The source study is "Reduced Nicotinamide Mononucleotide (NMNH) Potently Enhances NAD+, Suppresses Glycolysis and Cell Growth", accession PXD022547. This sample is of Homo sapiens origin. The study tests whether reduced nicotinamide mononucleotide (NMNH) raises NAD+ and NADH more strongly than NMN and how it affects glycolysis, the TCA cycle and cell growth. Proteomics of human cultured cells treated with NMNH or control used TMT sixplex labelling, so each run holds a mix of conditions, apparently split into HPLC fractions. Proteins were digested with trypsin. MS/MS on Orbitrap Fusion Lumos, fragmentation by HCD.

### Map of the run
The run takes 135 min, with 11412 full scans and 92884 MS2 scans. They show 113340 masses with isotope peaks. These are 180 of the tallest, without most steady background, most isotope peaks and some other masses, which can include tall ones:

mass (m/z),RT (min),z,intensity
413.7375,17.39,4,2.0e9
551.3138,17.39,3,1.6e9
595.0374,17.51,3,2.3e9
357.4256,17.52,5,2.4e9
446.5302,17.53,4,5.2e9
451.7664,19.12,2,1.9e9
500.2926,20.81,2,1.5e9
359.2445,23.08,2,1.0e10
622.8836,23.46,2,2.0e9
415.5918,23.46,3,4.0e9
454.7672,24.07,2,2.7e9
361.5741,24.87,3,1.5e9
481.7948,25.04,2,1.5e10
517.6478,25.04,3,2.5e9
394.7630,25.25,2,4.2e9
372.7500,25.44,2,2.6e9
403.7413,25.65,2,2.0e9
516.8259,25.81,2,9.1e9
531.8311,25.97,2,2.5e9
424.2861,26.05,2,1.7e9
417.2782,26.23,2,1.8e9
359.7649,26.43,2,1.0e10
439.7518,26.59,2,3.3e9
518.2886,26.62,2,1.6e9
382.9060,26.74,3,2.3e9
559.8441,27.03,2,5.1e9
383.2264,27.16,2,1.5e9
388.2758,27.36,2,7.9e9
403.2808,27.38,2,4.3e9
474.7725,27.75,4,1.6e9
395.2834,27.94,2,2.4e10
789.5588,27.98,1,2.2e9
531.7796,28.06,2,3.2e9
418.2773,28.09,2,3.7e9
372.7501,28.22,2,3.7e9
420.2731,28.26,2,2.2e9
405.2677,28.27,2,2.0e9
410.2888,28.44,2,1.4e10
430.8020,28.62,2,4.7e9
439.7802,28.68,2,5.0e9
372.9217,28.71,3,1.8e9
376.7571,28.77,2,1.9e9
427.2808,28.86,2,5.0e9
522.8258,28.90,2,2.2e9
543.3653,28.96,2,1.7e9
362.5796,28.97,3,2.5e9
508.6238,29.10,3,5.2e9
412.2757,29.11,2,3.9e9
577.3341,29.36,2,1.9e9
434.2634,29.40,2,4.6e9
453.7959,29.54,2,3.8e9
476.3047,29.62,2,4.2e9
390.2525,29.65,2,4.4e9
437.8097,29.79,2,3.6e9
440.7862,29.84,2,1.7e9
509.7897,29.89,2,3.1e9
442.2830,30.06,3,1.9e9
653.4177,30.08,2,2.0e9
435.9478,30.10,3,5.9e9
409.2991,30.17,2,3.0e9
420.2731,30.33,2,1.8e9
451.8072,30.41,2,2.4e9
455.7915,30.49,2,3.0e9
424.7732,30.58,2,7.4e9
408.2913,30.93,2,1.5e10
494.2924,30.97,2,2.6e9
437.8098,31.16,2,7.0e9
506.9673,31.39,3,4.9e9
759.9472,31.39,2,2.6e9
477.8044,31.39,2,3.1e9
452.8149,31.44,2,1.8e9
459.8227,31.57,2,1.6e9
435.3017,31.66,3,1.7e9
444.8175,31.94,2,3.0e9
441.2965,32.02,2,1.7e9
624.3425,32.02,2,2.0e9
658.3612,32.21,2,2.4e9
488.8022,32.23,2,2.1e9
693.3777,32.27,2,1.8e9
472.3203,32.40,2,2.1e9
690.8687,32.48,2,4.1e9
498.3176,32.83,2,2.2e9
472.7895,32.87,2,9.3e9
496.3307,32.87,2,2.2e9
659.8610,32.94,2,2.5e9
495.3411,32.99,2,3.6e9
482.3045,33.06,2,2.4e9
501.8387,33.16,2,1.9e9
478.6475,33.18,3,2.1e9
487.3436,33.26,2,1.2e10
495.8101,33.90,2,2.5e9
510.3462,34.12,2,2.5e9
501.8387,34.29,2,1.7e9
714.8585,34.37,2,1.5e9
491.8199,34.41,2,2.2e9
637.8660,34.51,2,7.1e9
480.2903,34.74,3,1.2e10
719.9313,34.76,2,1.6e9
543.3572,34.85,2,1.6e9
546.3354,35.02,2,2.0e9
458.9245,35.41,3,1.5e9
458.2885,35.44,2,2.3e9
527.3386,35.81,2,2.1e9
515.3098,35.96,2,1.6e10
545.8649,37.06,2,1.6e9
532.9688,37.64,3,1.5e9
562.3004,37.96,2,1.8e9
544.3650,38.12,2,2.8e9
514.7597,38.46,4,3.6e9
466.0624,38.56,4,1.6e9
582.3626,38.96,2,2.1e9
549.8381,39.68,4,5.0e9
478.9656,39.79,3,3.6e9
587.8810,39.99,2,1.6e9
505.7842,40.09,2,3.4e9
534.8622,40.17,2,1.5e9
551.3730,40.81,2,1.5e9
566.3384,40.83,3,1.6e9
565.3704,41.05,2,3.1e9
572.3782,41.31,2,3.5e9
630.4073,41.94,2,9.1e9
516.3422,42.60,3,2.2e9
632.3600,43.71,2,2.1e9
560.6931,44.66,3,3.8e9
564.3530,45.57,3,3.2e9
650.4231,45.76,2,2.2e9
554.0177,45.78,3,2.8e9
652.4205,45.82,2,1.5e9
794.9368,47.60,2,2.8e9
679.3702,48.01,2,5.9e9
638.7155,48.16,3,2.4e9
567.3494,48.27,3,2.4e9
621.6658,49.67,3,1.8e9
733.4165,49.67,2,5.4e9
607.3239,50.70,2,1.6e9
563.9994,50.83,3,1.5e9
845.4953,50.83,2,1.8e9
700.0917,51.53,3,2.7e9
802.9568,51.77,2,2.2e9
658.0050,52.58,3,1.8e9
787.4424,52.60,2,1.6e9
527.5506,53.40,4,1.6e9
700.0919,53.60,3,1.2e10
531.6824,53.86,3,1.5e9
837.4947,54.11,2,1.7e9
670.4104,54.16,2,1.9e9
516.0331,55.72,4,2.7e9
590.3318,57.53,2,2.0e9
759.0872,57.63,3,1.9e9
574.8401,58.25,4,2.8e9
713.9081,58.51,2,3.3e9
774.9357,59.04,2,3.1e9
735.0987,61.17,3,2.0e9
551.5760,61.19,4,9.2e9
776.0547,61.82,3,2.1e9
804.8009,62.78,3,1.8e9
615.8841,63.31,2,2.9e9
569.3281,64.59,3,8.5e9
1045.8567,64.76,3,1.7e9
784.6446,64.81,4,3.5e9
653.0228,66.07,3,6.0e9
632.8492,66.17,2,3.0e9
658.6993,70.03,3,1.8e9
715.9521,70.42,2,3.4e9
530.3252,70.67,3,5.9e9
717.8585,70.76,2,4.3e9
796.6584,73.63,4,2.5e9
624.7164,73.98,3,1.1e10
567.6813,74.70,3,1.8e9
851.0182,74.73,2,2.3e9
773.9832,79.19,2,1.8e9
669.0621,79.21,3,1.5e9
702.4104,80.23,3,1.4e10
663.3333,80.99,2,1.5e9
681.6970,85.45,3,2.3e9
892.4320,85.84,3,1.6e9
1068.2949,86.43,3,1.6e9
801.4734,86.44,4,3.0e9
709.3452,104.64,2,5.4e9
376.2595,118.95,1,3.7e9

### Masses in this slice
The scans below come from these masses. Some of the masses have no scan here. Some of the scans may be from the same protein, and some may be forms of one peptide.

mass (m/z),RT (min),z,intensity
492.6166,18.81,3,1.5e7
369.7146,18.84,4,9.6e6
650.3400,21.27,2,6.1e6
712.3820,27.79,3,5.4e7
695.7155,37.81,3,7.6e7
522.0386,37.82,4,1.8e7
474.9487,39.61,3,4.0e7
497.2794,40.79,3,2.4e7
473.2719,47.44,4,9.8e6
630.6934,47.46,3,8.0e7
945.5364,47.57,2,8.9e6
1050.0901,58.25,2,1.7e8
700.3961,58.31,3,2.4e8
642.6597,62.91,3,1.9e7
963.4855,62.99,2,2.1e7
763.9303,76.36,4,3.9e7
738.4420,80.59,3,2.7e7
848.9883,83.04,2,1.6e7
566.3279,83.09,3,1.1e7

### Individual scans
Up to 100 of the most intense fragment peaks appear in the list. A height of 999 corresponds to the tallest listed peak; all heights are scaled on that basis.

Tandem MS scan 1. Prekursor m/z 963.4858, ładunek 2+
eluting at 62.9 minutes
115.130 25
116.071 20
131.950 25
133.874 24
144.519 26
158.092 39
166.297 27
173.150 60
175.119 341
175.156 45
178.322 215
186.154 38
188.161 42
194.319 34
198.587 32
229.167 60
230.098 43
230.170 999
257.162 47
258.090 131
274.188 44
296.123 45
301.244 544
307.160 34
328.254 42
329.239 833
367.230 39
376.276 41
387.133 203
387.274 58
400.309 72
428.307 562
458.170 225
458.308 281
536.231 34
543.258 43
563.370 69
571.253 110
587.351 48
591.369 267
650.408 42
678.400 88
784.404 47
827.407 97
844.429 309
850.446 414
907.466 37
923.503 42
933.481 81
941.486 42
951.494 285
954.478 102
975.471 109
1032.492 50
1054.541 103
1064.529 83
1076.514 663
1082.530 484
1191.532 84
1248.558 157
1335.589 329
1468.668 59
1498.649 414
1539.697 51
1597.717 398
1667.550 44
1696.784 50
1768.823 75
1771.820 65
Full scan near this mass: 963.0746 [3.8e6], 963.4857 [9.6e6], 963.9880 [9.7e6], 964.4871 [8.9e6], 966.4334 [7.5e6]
Proposed sequence: [+229.1629]-VVYSGDTMPC[+57.0215]EALVR, probability 99%
Source protein: Zinc phosphodiesterase ELAC protein 2 (ELAC2, Q9BQ52)
Annotation:
158.092,y1-NH3
175.119,y1
230.170,intact tag
257.162,y2-NH3
258.090,internal-PC[+57.0215]
274.188,y2
301.244,a1
329.239,b1
387.133,internal-PC[+57.0215]E
387.274,y3
400.309,a2
428.307,b2
458.170,internal-PC[+57.0215]EA
458.308,y4
563.370,a3
571.253,internal-PC[+57.0215]EAL
587.351,y5
591.369,b3
650.408,a4
678.400,b4
827.407,y7-NH3
844.429,y7
850.446,b6
923.503,a7
933.481,b7-H2O
951.494,b7
954.478,p-H2O^2
975.471,y8
1054.541,a8
1064.529,b8-H2O
1076.514,y9
1082.530,b8
1191.532,y10
1248.558,y11
1335.589,y12
1468.668,b11
1498.649,y13
1539.697,b12
1597.717,y14

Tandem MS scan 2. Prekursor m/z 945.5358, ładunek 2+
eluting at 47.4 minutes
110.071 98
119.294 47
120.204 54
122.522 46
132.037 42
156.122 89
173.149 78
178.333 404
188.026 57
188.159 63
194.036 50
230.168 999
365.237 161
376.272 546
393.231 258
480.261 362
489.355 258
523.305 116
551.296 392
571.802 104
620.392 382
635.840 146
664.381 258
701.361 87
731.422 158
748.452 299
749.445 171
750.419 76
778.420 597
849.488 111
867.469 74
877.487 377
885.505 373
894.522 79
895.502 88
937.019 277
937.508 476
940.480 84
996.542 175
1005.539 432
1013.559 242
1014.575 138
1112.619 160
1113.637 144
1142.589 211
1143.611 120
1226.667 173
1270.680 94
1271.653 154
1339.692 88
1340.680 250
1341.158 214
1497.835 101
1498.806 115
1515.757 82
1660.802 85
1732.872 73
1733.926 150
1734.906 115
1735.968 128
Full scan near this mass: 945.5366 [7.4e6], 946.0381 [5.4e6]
Proposed sequence: [+229.1629]-YSALNVQHQMLK[+229.1629], probability 99%
Source protein: Golgi integral membrane protein 4 (GOLIM4, O00461)
Annotation:
110.071,imm H
230.168,intact tag
365.237,a1
376.272,y1
393.231,b1
480.261,b2
489.355,y2
523.305,a3
551.296,b3
571.802,b8^2
620.392,y3
635.840,b9^2
664.381,b4
701.361,b10^2
731.422,y4-NH3
748.452,y4
778.420,b5
877.487,b6
885.505,y5
937.019,p-NH3^2
996.542,y6-NH3
1005.539,b7
1013.559,y6
1112.619,y7
1142.589,b8
1226.667,y8
1270.680,b9
1497.835,y11

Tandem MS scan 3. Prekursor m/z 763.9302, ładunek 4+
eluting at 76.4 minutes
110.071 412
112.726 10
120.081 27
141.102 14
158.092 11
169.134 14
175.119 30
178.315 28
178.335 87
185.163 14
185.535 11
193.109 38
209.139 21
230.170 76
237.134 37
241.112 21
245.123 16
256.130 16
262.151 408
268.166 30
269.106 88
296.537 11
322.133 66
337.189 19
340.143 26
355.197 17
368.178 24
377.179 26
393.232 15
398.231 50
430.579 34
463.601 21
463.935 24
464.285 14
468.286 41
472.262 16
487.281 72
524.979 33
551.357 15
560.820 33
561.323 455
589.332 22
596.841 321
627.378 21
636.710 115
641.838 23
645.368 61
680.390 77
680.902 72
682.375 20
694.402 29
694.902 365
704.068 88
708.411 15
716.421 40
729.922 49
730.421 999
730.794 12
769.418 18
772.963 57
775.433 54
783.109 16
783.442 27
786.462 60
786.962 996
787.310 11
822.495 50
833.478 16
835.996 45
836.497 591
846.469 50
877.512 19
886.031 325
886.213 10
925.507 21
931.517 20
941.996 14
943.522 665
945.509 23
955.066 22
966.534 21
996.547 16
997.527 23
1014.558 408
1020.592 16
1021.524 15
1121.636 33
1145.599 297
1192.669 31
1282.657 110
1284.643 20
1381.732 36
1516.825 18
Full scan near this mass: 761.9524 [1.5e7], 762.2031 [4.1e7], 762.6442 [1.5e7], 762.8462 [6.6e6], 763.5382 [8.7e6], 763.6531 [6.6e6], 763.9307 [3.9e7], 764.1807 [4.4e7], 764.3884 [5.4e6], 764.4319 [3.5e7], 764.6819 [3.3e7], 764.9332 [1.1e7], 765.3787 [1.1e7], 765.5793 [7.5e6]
Proposed sequence: [+229.1629]-YQGK[+229.1629]ADAPVALVVHMAPASVLVDSR, probability 99%
Source protein: Zinc phosphodiesterase ELAC protein 2 (ELAC2, Q9BQ52)
Annotation:
110.071,imm H
158.092,y1-NH3
175.119,y1
209.139,internal-VH-CO
230.170,intact tag
237.134,internal-VH
241.112,internal-HM-CO
245.123,y2-NH3
256.130,internal-PAS
262.151,y2
268.166,internal-APV
269.106,internal-HM
340.143,internal-HMA
355.197,internal-PASV
368.178,internal-VHM
377.179,y3
393.232,b1
468.286,b4^2
472.262,y9^2
561.323,b6^2
589.332,y5
596.841,b7^2
636.710,b14^3
641.838,y12^2
645.368,b8^2
680.390,b15^3
694.902,b9^2
704.068,b16^3
730.421,b10^2
775.433,y7
786.962,b11^2
836.497,b12^2
846.469,y8
877.512,b13-NH3^2
886.031,b13^2
925.507,y9-H2O
943.522,y9
966.534,y19^2
996.547,y10-H2O
997.527,y10-NH3
1014.558,y10
1121.636,b6
1145.599,y11
1192.669,b7
1282.657,y12
1381.732,y13

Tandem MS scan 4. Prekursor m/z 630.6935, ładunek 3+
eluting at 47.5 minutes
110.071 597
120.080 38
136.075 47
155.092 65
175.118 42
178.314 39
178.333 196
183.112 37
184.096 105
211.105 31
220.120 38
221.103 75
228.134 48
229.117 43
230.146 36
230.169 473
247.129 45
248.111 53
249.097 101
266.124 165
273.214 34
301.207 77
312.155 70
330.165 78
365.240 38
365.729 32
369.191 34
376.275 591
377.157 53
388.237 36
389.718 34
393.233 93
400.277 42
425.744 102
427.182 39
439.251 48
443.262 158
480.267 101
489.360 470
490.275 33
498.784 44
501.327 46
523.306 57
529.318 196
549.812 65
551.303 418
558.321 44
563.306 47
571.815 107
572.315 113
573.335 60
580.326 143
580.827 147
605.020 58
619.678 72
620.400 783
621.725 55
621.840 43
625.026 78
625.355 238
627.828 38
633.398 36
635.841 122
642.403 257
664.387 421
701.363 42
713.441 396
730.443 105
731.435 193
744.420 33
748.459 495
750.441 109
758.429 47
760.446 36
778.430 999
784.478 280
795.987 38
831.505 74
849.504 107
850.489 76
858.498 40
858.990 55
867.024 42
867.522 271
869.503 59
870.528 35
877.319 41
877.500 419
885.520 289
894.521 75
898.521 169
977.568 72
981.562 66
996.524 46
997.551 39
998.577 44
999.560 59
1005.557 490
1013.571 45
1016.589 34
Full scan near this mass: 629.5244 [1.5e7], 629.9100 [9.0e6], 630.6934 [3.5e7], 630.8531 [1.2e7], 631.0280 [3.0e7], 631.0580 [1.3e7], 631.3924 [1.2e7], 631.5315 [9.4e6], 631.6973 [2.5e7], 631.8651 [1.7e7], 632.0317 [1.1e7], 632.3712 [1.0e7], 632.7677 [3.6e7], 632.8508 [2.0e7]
The same neutral mass as scan 2, in a different charge state and at about the same time. Shared peaks include that scan's b9^2, b10^2, y1, y2, y3, y4, y5 and y6.
Proposed sequence: [+229.1629]-YSALNVQHQMLK[+229.1629], probability 99%
Source protein: Golgi integral membrane protein 4 (GOLIM4, O00461)
Annotation:
110.071,imm H
136.075,imm Y
228.134,internal-LN
230.169,intact tag
266.124,internal-QH
365.240,a1
376.275,y1
393.233,b1
443.262,y5^2
480.267,b2
489.360,y2
523.306,a3
551.303,b3
571.815,b8^2
572.315,b8^2+i
620.400,y3
635.841,b9^2
664.387,b4
701.363,b10^2
730.443,y4-H2O
731.435,y4-NH3
748.459,y4
778.430,b5
849.504,a6
877.500,b6
885.520,y5
977.568,a7
1005.557,b7
1013.571,y6

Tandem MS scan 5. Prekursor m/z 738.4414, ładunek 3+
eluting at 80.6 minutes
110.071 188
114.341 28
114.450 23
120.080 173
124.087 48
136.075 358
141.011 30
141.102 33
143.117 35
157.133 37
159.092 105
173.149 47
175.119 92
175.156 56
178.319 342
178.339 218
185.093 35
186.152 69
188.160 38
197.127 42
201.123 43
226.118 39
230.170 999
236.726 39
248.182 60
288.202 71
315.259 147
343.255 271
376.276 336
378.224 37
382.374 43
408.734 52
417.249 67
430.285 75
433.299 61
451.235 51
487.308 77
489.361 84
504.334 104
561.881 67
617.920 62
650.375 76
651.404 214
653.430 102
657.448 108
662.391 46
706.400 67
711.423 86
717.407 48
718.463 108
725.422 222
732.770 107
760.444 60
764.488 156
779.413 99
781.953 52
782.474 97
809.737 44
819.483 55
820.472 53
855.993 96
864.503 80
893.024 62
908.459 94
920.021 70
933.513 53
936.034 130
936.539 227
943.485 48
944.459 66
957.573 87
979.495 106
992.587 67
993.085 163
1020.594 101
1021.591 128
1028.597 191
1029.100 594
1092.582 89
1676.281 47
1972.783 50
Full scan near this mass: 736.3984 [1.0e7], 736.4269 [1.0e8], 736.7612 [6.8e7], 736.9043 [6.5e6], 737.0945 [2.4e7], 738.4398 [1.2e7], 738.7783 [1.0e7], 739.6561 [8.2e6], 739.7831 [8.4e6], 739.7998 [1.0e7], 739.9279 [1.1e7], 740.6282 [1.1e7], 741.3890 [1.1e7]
Proposed sequence: [+229.1629]-LSGYEEALK[+229.1629]IFQK[+229.1629], probability 99%
Source protein: Cytoskeleton-associated protein 5 (CKAP5, Q14008)
Annotation:
120.080,imm F
136.075,imm Y
230.170,intact tag
315.259,a1
343.255,b1
376.276,y1
430.285,b2
487.308,b3
504.334,y2
617.920,y6^2
650.375,b4
651.404,y3
653.430,y7^2
725.422,b9^2
732.770,p-NH3^3
764.488,y4
779.413,b5
782.474,y9^2
908.459,b6
936.034,y12^2
936.539,y12^2+i
979.495,b7
1092.582,b8

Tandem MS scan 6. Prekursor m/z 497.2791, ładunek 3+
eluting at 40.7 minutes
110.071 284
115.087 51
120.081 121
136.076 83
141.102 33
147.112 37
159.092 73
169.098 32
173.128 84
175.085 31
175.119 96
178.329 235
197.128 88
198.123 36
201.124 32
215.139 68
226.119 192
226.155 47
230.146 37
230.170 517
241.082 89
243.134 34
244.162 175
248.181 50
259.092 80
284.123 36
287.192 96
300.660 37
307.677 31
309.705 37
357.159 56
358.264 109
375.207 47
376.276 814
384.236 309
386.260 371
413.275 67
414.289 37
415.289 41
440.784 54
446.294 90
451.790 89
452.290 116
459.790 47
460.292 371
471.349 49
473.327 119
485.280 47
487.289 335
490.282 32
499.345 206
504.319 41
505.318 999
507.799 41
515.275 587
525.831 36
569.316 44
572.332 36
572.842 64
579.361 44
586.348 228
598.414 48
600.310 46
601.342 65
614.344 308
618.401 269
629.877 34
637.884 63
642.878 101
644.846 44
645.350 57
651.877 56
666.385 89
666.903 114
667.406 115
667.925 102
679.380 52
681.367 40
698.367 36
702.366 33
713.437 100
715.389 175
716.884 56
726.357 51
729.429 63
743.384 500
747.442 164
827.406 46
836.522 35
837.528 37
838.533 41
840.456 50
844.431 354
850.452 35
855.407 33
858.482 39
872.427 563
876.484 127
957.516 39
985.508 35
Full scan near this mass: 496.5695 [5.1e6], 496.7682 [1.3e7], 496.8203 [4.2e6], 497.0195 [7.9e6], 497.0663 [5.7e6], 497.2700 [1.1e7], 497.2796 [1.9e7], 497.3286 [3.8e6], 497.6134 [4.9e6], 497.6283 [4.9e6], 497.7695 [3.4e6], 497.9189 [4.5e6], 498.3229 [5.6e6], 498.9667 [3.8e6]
Proposed sequence: RINMVEELEK[+229.1629], probability 99%
Source protein: Lysine--tRNA ligase (KARS1, Q15046)
Annotation:
215.139,internal-EL-CO
230.170,intact tag
241.082,internal-EE-H2O
243.134,internal-EL
259.092,internal-EE
307.677,b5^2
309.705,y3^2
358.264,y1-H2O
376.276,y1
384.236,b3
505.318,y2
515.275,b4
586.348,a5
614.344,b5
618.401,y3
715.389,a6
726.357,b6-NH3
729.429,y4-H2O
743.384,b6
747.442,y4
844.431,a7
855.407,b7-NH3
858.482,y5-H2O
872.427,b7
876.484,y5
957.516,a8
985.508,b8

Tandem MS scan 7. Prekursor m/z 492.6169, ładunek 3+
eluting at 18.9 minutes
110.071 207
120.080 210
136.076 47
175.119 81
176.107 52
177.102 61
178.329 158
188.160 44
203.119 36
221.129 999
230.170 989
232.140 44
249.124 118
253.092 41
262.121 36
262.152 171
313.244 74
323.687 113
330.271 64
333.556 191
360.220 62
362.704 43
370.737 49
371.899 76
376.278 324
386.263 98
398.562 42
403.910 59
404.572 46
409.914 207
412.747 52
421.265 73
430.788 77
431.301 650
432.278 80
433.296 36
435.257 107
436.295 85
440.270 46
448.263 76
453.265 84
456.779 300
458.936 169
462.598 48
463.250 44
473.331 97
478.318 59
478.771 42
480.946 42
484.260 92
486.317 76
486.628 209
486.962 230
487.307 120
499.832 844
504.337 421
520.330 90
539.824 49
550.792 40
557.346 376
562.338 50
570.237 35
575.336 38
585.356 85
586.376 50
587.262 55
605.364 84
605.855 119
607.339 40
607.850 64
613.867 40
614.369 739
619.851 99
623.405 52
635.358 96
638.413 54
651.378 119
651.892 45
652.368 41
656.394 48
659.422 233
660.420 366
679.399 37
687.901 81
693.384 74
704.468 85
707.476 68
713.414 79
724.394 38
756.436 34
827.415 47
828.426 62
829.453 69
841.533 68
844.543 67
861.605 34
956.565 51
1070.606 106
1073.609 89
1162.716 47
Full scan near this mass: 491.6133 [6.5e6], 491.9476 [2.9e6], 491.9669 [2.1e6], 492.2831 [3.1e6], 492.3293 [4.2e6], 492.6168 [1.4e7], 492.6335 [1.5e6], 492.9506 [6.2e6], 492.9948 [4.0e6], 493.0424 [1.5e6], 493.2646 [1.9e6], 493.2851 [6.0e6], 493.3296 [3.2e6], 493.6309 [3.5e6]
Proposed sequence: TFNDHK[+229.1629]QK[+229.1629], probability 99%
Source protein: Golgi integral membrane protein 4 (GOLIM4, O00461)
Annotation:
110.071,imm H
120.080,imm F
221.129,a2
230.170,intact tag
249.124,b2
262.121,internal-FN
371.899,y5^3
376.278,y1
409.914,y6^3
431.301,y3^2
458.936,y7^3
487.307,y2-NH3
499.832,y4^2
504.337,y2
550.792,b7^2
557.346,y5^2
605.364,y6-H2O^2
605.855,y6-NH3^2
614.369,y6^2
687.901,y7^2
724.394,internal-NDHK[+229.1629]
861.605,y3

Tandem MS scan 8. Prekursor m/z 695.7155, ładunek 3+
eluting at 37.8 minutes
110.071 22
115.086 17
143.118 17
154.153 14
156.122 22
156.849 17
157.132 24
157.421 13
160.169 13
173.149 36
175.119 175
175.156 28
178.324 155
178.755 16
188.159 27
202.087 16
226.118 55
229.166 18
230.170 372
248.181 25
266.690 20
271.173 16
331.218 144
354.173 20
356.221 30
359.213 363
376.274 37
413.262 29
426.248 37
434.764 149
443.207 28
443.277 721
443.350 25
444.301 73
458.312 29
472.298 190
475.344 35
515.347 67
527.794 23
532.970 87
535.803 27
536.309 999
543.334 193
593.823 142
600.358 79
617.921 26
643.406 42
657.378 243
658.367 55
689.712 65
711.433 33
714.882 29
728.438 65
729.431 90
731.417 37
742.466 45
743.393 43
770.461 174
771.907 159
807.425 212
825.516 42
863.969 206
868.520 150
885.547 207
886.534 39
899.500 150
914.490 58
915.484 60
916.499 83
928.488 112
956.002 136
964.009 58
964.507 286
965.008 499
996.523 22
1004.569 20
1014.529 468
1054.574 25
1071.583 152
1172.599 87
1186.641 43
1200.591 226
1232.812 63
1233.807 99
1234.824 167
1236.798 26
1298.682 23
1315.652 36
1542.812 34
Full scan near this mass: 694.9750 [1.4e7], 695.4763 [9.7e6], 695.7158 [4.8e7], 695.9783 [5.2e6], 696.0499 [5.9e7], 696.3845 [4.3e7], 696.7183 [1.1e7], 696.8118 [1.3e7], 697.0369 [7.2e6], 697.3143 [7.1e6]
Proposed sequence: [+229.1629]-ELAGGLEDGEPQQK[+229.1629]R, probability 99%
Source protein: Zinc phosphodiesterase ELAC protein 2 (ELAC2, Q9BQ52)
Annotation:
175.119,y1
226.118,internal-PQ
230.170,intact tag
266.690,y2^2
331.218,a1
359.213,b1
434.764,y5-NH3^2
443.277,y5^2
444.301,a2
472.298,b2
527.794,y7-NH3^2
536.309,y7^2
543.334,b3
593.823,y8^2
600.358,b4
643.406,y3-NH3
657.378,b5
689.712,p-H2O^3
711.433,internal-PQQK[+229.1629]
714.882,y10^2
742.466,a6
743.393,y11^2
770.461,b6
771.907,y12^2
807.425,y13^2
863.969,y14^2
868.520,y5-NH3
885.547,y5
899.500,b7
996.523,b8-H2O
1014.529,b8
1054.574,y7-NH3
1172.599,a10
1186.641,y8
1200.591,b10
1542.812,y12

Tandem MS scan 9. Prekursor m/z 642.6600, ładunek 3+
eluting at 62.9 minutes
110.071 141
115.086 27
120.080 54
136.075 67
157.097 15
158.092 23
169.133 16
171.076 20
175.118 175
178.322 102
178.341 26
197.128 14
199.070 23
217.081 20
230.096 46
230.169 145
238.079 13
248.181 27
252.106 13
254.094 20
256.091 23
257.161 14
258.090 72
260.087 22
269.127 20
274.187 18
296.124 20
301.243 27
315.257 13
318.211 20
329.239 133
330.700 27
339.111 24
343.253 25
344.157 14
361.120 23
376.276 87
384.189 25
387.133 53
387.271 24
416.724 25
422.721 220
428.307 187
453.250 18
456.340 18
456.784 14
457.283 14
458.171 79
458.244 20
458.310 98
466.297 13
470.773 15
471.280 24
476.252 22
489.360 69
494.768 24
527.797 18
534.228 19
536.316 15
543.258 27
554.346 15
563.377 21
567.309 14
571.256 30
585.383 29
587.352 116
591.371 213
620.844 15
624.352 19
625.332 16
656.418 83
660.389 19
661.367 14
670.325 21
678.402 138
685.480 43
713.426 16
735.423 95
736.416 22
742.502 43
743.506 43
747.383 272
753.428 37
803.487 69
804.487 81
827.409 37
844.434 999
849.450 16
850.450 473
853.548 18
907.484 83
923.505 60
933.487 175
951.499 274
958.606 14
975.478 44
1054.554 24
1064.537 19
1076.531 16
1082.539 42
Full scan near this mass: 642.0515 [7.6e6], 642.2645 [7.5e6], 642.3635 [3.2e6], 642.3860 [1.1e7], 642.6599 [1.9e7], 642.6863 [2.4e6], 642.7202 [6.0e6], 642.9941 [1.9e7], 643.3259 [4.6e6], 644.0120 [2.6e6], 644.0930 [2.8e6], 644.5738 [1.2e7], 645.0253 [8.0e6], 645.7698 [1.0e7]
Same neutral mass as scan 1, at another charge and at about the same time. The peaks in common include scan 1's y1, y2, y3, y4, y5, y7, y8 and y9.
Proposed sequence: [+229.1629]-VVYSGDTMPC[+57.0215]EALVR, probability 99%
Source protein: Zinc phosphodiesterase ELAC protein 2 (ELAC2, Q9BQ52)
Annotation:
136.075,imm Y
158.092,y1-NH3
175.118,y1
199.070,internal-DT-H2O
217.081,internal-DT
230.096,internal-PC[+57.0215]-CO
230.169,intact tag
257.161,y2-NH3
258.090,internal-PC[+57.0215]
260.087,internal-SGD
274.187,y2
301.243,a1
329.239,b1
361.120,internal-C[+57.0215]EA
387.133,internal-PC[+57.0215]E
387.271,y3
422.721,y7^2
428.307,b2
458.171,internal-PC[+57.0215]EA
458.310,y4
563.377,a3
571.256,internal-PC[+57.0215]EAL
587.352,y5
591.371,b3
660.389,b4-H2O
670.325,internal-PC[+57.0215]EALV
678.402,b4
735.423,b5
747.383,y6
827.409,y7-NH3
844.434,y7
850.450,b6
923.505,a7
933.487,b7-H2O
951.499,b7
975.478,y8
1064.537,b8-H2O
1076.531,y9
1082.539,b8
Probable second peptide in the scan: [+229.1629]-LLEAFHNQGPVIK[+229.1629] [z=3] - y1 376.276, b2 456.340, y2 489.360, b3 585.383, b4 656.418, y4 685.480, y5 742.502, b5 803.487

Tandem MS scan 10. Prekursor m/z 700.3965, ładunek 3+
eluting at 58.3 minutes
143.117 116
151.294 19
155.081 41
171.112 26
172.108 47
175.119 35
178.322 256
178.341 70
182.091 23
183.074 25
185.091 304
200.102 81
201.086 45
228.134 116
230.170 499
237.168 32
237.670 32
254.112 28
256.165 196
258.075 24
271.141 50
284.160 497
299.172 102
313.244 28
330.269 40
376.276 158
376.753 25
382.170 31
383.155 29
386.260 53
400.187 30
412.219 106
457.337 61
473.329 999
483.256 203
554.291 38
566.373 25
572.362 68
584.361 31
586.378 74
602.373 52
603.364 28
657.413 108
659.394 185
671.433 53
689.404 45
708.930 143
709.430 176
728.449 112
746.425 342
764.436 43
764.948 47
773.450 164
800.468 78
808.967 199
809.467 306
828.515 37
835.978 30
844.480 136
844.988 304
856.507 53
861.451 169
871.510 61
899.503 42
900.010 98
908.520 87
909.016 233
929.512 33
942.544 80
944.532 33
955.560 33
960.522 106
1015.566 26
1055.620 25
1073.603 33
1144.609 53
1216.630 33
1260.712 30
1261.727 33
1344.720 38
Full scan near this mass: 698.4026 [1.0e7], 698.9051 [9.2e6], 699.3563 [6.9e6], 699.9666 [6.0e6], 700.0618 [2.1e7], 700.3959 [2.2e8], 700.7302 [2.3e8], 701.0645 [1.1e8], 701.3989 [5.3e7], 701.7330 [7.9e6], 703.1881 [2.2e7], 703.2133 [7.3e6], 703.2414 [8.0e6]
Proposed sequence: [+42.0106]-AAVQAAEVK[+229.1629]VDGSEPK[+229.1629], probability 99%
Source protein: Lysine--tRNA ligase (KARS1, Q15046)
Annotation:
143.117,internal-AV-CO
171.112,internal-AV
172.108,internal-QA-CO
185.091,b2
200.102,internal-QA
201.086,internal-AE
228.134,internal-VQ
230.170,intact tag
237.168,y2^2
256.165,a3
271.141,internal-QAA
284.160,b3
299.172,internal-AVQ
376.276,y1
412.219,b4
457.337,internal-VK[+229.1629]
473.329,y2
483.256,b5
554.291,b6
572.362,internal-K[+229.1629]VD
584.361,y3-H2O
586.378,internal-EVK[+229.1629]
602.373,y3
657.413,internal-AEVK[+229.1629]
659.394,y8^2
671.433,internal-VK[+229.1629]VD
689.404,y4
708.930,y9^2
709.430,y9^2+i
746.425,y5
764.436,y10-H2O^2
773.450,y10^2
808.967,y11^2
809.467,y11^2+i
835.978,y12-NH3^2
844.480,y12^2
861.451,y6
899.503,y13-H2O^2
900.010,y13-NH3^2
908.520,y13^2
960.522,y7

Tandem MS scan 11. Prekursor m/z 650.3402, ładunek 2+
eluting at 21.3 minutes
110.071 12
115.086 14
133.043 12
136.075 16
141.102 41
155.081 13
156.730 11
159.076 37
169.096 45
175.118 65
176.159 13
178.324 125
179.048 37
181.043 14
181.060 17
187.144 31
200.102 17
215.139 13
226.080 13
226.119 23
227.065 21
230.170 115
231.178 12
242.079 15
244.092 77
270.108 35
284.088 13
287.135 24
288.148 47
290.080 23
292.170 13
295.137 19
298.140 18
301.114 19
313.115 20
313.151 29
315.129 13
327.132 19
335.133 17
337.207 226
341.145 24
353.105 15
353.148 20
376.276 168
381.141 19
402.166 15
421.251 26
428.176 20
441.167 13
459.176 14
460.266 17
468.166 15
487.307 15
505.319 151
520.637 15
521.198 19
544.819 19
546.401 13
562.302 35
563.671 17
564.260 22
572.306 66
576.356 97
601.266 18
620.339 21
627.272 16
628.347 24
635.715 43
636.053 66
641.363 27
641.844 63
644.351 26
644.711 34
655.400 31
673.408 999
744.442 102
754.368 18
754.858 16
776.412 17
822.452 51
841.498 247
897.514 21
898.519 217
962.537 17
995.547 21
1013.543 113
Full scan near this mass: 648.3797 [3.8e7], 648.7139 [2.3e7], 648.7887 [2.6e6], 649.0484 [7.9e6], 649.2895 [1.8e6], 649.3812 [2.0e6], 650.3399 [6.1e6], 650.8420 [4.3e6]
Proposed sequence: SAQDGPAPAEK[+229.1629], probability 99%
Source protein: Zinc phosphodiesterase ELAC protein 2 (ELAC2, Q9BQ52)
Annotation:
141.102,internal-PA-CO
155.081,internal-GP
159.076,b2
169.096,internal-PA
200.102,internal-AQ
226.119,internal-GPA
230.170,intact tag
244.092,internal-QD
270.108,b3-NH3
287.135,b3
298.140,internal-PAE
301.114,internal-QDG
315.129,internal-AQD
341.145,internal-DGPA
376.276,y1
402.166,b4
421.251,y6^2
441.167,b5-H2O
487.307,y2-H2O
505.319,y2
562.302,y9-H2O^2
576.356,y3
627.272,b7
655.400,y4-H2O
673.408,y4
744.442,y5
841.498,y6
898.519,y7
995.547,y8-H2O
1013.543,y8

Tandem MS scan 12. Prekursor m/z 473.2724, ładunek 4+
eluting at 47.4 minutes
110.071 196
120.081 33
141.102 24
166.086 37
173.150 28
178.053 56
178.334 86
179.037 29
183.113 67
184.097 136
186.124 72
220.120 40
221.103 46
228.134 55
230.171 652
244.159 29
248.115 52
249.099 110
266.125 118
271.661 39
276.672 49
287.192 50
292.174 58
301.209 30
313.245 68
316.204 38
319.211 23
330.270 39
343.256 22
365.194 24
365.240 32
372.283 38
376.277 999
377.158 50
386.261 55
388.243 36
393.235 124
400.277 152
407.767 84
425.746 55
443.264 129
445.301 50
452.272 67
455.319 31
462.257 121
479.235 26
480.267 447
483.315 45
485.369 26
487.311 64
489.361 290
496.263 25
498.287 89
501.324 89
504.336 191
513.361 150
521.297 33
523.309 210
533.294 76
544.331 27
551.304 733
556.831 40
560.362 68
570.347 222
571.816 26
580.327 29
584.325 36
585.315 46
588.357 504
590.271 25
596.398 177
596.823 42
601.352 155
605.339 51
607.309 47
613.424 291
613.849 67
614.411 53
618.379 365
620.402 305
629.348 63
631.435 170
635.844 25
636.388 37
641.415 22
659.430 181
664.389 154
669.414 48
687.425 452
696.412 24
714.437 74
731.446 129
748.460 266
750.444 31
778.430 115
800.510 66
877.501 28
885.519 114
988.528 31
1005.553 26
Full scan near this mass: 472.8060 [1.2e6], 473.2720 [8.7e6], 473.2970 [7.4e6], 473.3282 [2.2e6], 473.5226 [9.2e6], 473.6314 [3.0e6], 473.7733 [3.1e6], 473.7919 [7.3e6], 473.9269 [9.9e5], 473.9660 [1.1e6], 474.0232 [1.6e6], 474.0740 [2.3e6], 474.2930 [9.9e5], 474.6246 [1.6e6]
Same neutral mass as scan 4, at another charge and at about the same time. Recurring here: that scan's b8^2, b9^2, y1, y2, y3, y4, y5 and y5^2.
Proposed sequence: [+229.1629]-YSALNVQHQMLK[+229.1629], probability 99%
Source protein: Golgi integral membrane protein 4 (GOLIM4, O00461)
Annotation:
110.071,imm H
228.134,internal-LN
230.171,intact tag
266.125,internal-QH
365.194,internal-VQH
365.240,a1
376.277,y1
393.235,b1
443.264,y5^2
452.272,a2
462.257,b2-H2O
479.235,internal-NVQH
480.267,b2
489.361,y2
523.309,a3
533.294,b3-H2O
551.304,b3
556.831,y7^2
571.816,b8^2
605.339,y8-NH3^2
613.849,y8^2
620.402,y3
635.844,b9^2
664.389,b4
748.460,y4
778.430,b5
877.501,b6
885.519,y5
988.528,b7-NH3
1005.553,b7

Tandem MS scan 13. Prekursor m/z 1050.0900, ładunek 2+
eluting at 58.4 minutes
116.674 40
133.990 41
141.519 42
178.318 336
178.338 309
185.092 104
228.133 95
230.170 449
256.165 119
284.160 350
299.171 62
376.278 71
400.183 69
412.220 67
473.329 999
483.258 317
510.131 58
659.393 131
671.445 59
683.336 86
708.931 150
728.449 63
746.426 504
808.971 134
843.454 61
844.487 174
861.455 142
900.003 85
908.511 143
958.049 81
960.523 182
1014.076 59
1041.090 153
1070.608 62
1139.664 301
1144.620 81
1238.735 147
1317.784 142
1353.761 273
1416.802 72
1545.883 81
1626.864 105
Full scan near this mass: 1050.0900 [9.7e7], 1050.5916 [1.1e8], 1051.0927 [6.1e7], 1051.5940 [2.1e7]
Same neutral mass as scan 10, at another charge and at about the same time. Shared peaks include that scan's y5, y6, y7, y8^2, y9^2, y11^2, y12^2 and y13^2.
Proposed sequence: [+42.0106]-AAVQAAEVK[+229.1629]VDGSEPK[+229.1629], probability 99%
Source protein: Lysine--tRNA ligase (KARS1, Q15046)
Annotation:
185.092,b2
228.133,internal-VQ
230.170,intact tag
256.165,a3
284.160,b3
299.171,internal-AVQ
376.278,y1
400.183,internal-QAAE
412.220,b4
473.329,y2
483.258,b5
659.393,y8^2
683.336,b7
708.931,y9^2
746.426,y5
808.971,y11^2
843.454,y6-H2O
844.487,y12^2
861.455,y6
900.003,y13-NH3^2
908.511,y13^2
958.049,y14^2
960.523,y7
1041.090,p-H2O^2
1139.664,b9
1238.735,b10
1317.784,y8
1353.761,b11
1545.883,y10
1626.864,b14

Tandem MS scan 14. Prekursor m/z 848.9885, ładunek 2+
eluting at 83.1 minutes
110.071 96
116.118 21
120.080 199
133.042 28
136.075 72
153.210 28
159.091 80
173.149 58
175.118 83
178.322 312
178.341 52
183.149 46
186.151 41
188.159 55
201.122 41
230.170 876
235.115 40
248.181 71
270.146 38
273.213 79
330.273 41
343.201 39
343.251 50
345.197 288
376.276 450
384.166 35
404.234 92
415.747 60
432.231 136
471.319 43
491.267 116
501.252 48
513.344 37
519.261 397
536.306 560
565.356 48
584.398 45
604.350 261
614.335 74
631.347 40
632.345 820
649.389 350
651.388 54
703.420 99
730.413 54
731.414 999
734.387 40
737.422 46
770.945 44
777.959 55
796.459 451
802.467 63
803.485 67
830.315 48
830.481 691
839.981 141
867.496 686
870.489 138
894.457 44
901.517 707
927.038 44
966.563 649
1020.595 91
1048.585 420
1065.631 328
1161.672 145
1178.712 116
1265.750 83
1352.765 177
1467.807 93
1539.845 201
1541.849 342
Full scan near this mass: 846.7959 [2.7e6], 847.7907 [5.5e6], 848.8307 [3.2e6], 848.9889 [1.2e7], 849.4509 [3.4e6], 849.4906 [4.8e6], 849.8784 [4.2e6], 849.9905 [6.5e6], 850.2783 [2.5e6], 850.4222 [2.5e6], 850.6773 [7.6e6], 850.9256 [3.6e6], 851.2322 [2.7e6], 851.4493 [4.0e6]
Proposed sequence: [+229.1629]-DSSLVVAFIC[+57.0215]K[+229.1629], probability 99%
Source protein: Zinc phosphodiesterase ELAC protein 2 (ELAC2, Q9BQ52)
Annotation:
120.080,imm F
133.042,imm C(cam)
201.122,internal-SL
230.170,intact tag
345.197,b1
376.276,y1
404.234,a2
432.231,b2
491.267,a3
501.252,b3-H2O
519.261,b3
536.306,y2
604.350,a4
614.335,b4-H2O
632.345,b4
649.389,y3
703.420,a5
731.414,b5
796.459,y4
830.481,b6
839.981,p-H2O^2
867.496,y5
901.517,b7
966.563,y6
1020.595,a8
1048.585,b8
1065.631,y7
1161.672,b9
1178.712,y8
1265.750,y9

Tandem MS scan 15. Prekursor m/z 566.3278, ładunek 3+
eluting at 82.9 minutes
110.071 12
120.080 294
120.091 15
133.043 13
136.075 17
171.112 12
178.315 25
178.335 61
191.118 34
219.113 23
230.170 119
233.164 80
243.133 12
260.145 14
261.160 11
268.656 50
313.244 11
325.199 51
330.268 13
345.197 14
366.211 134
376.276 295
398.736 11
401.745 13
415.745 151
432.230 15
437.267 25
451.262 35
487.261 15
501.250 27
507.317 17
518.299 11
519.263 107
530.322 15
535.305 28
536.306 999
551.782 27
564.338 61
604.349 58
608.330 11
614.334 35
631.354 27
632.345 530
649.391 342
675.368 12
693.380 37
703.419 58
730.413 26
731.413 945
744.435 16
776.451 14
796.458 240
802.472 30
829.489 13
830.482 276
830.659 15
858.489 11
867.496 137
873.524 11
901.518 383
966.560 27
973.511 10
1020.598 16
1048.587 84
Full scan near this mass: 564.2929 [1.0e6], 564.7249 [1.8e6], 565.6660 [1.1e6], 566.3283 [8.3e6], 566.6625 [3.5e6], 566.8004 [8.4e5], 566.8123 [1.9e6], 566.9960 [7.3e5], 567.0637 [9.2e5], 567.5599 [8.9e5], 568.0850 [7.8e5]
The same neutral mass as scan 14, in a different charge state and at about the same time. Shared peaks include scan 14's b7, b8, y1, y2, y3, y4, y5 and y6.
Proposed sequence: [+229.1629]-DSSLVVAFIC[+57.0215]K[+229.1629], probability 99%
Source protein: Zinc phosphodiesterase ELAC protein 2 (ELAC2, Q9BQ52)
Annotation:
120.080,imm F
133.043,imm C(cam)
171.112,internal-VA
191.118,internal-AF-CO
219.113,internal-AF
230.170,intact tag
233.164,internal-FI-CO
260.145,y2-NH3^2
261.160,internal-FI
268.656,y2^2
325.199,y3^2
345.197,b1
376.276,y1
398.736,y4^2
432.230,b2
501.250,b3-H2O
518.299,y2-H2O
519.263,b3
536.306,y2
604.349,a4
614.334,b4-H2O
632.345,b4
649.391,y3
703.419,a5
731.413,b5
796.458,y4
830.482,b6
867.496,y5
873.524,a7
901.518,b7
966.560,y6
1020.598,a8
1048.587,b8

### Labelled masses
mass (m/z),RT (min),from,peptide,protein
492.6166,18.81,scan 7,TFNDHK[+229.1629]QK[+229.1629],GOLIM4
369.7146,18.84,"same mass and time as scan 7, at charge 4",TFNDHK[+229.1629]QK[+229.1629],GOLIM4
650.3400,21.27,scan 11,SAQDGPAPAEK[+229.1629],ELAC2
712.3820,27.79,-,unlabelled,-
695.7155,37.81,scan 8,[+229.1629]-ELAGGLEDGEPQQK[+229.1629]R,ELAC2
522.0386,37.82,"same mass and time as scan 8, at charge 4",[+229.1629]-ELAGGLEDGEPQQK[+229.1629]R,ELAC2
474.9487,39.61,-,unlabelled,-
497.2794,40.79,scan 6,RINMVEELEK[+229.1629],KARS1
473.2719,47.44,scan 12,[+229.1629]-YSALNVQHQMLK[+229.1629],GOLIM4
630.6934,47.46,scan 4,[+229.1629]-YSALNVQHQMLK[+229.1629],GOLIM4
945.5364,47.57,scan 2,[+229.1629]-YSALNVQHQMLK[+229.1629],GOLIM4
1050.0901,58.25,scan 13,[+42.0106]-AAVQAAEVK[+229.1629]VDGSEPK[+229.1629],KARS1
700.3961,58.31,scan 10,[+42.0106]-AAVQAAEVK[+229.1629]VDGSEPK[+229.1629],KARS1
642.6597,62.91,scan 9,[+229.1629]-VVYSGDTMPC[+57.0215]EALVR,ELAC2
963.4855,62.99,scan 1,[+229.1629]-VVYSGDTMPC[+57.0215]EALVR,ELAC2
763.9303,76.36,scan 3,[+229.1629]-YQGK[+229.1629]ADAPVALVVHMAPASVLVDSR,ELAC2
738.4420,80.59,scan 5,[+229.1629]-LSGYEEALK[+229.1629]IFQK[+229.1629],CKAP5
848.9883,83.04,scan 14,[+229.1629]-DSSLVVAFIC[+57.0215]K[+229.1629],ELAC2
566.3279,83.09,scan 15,[+229.1629]-DSSLVVAFIC[+57.0215]K[+229.1629],ELAC2

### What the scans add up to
- Scans 1, 3, 8, 9, 11, 14 and 15: 5 peptides of Zinc phosphodiesterase ELAC protein 2 (ELAC2, Q9BQ52). These scans cover residues 236-246, 329-353, 466-476, 661-675 and 798-812 of its 826 residues.
- Scans 2, 4, 7 and 12: 2 peptides of Golgi integral membrane protein 4 (GOLIM4, O00461). These scans cover residues 111-122 and 149-156 of its 696 residues.
- Scans 6, 10 and 13: 2 peptides of Lysine--tRNA ligase (KARS1, Q15046). These scans cover residues 2-17 and 393-402 of its 597 residues.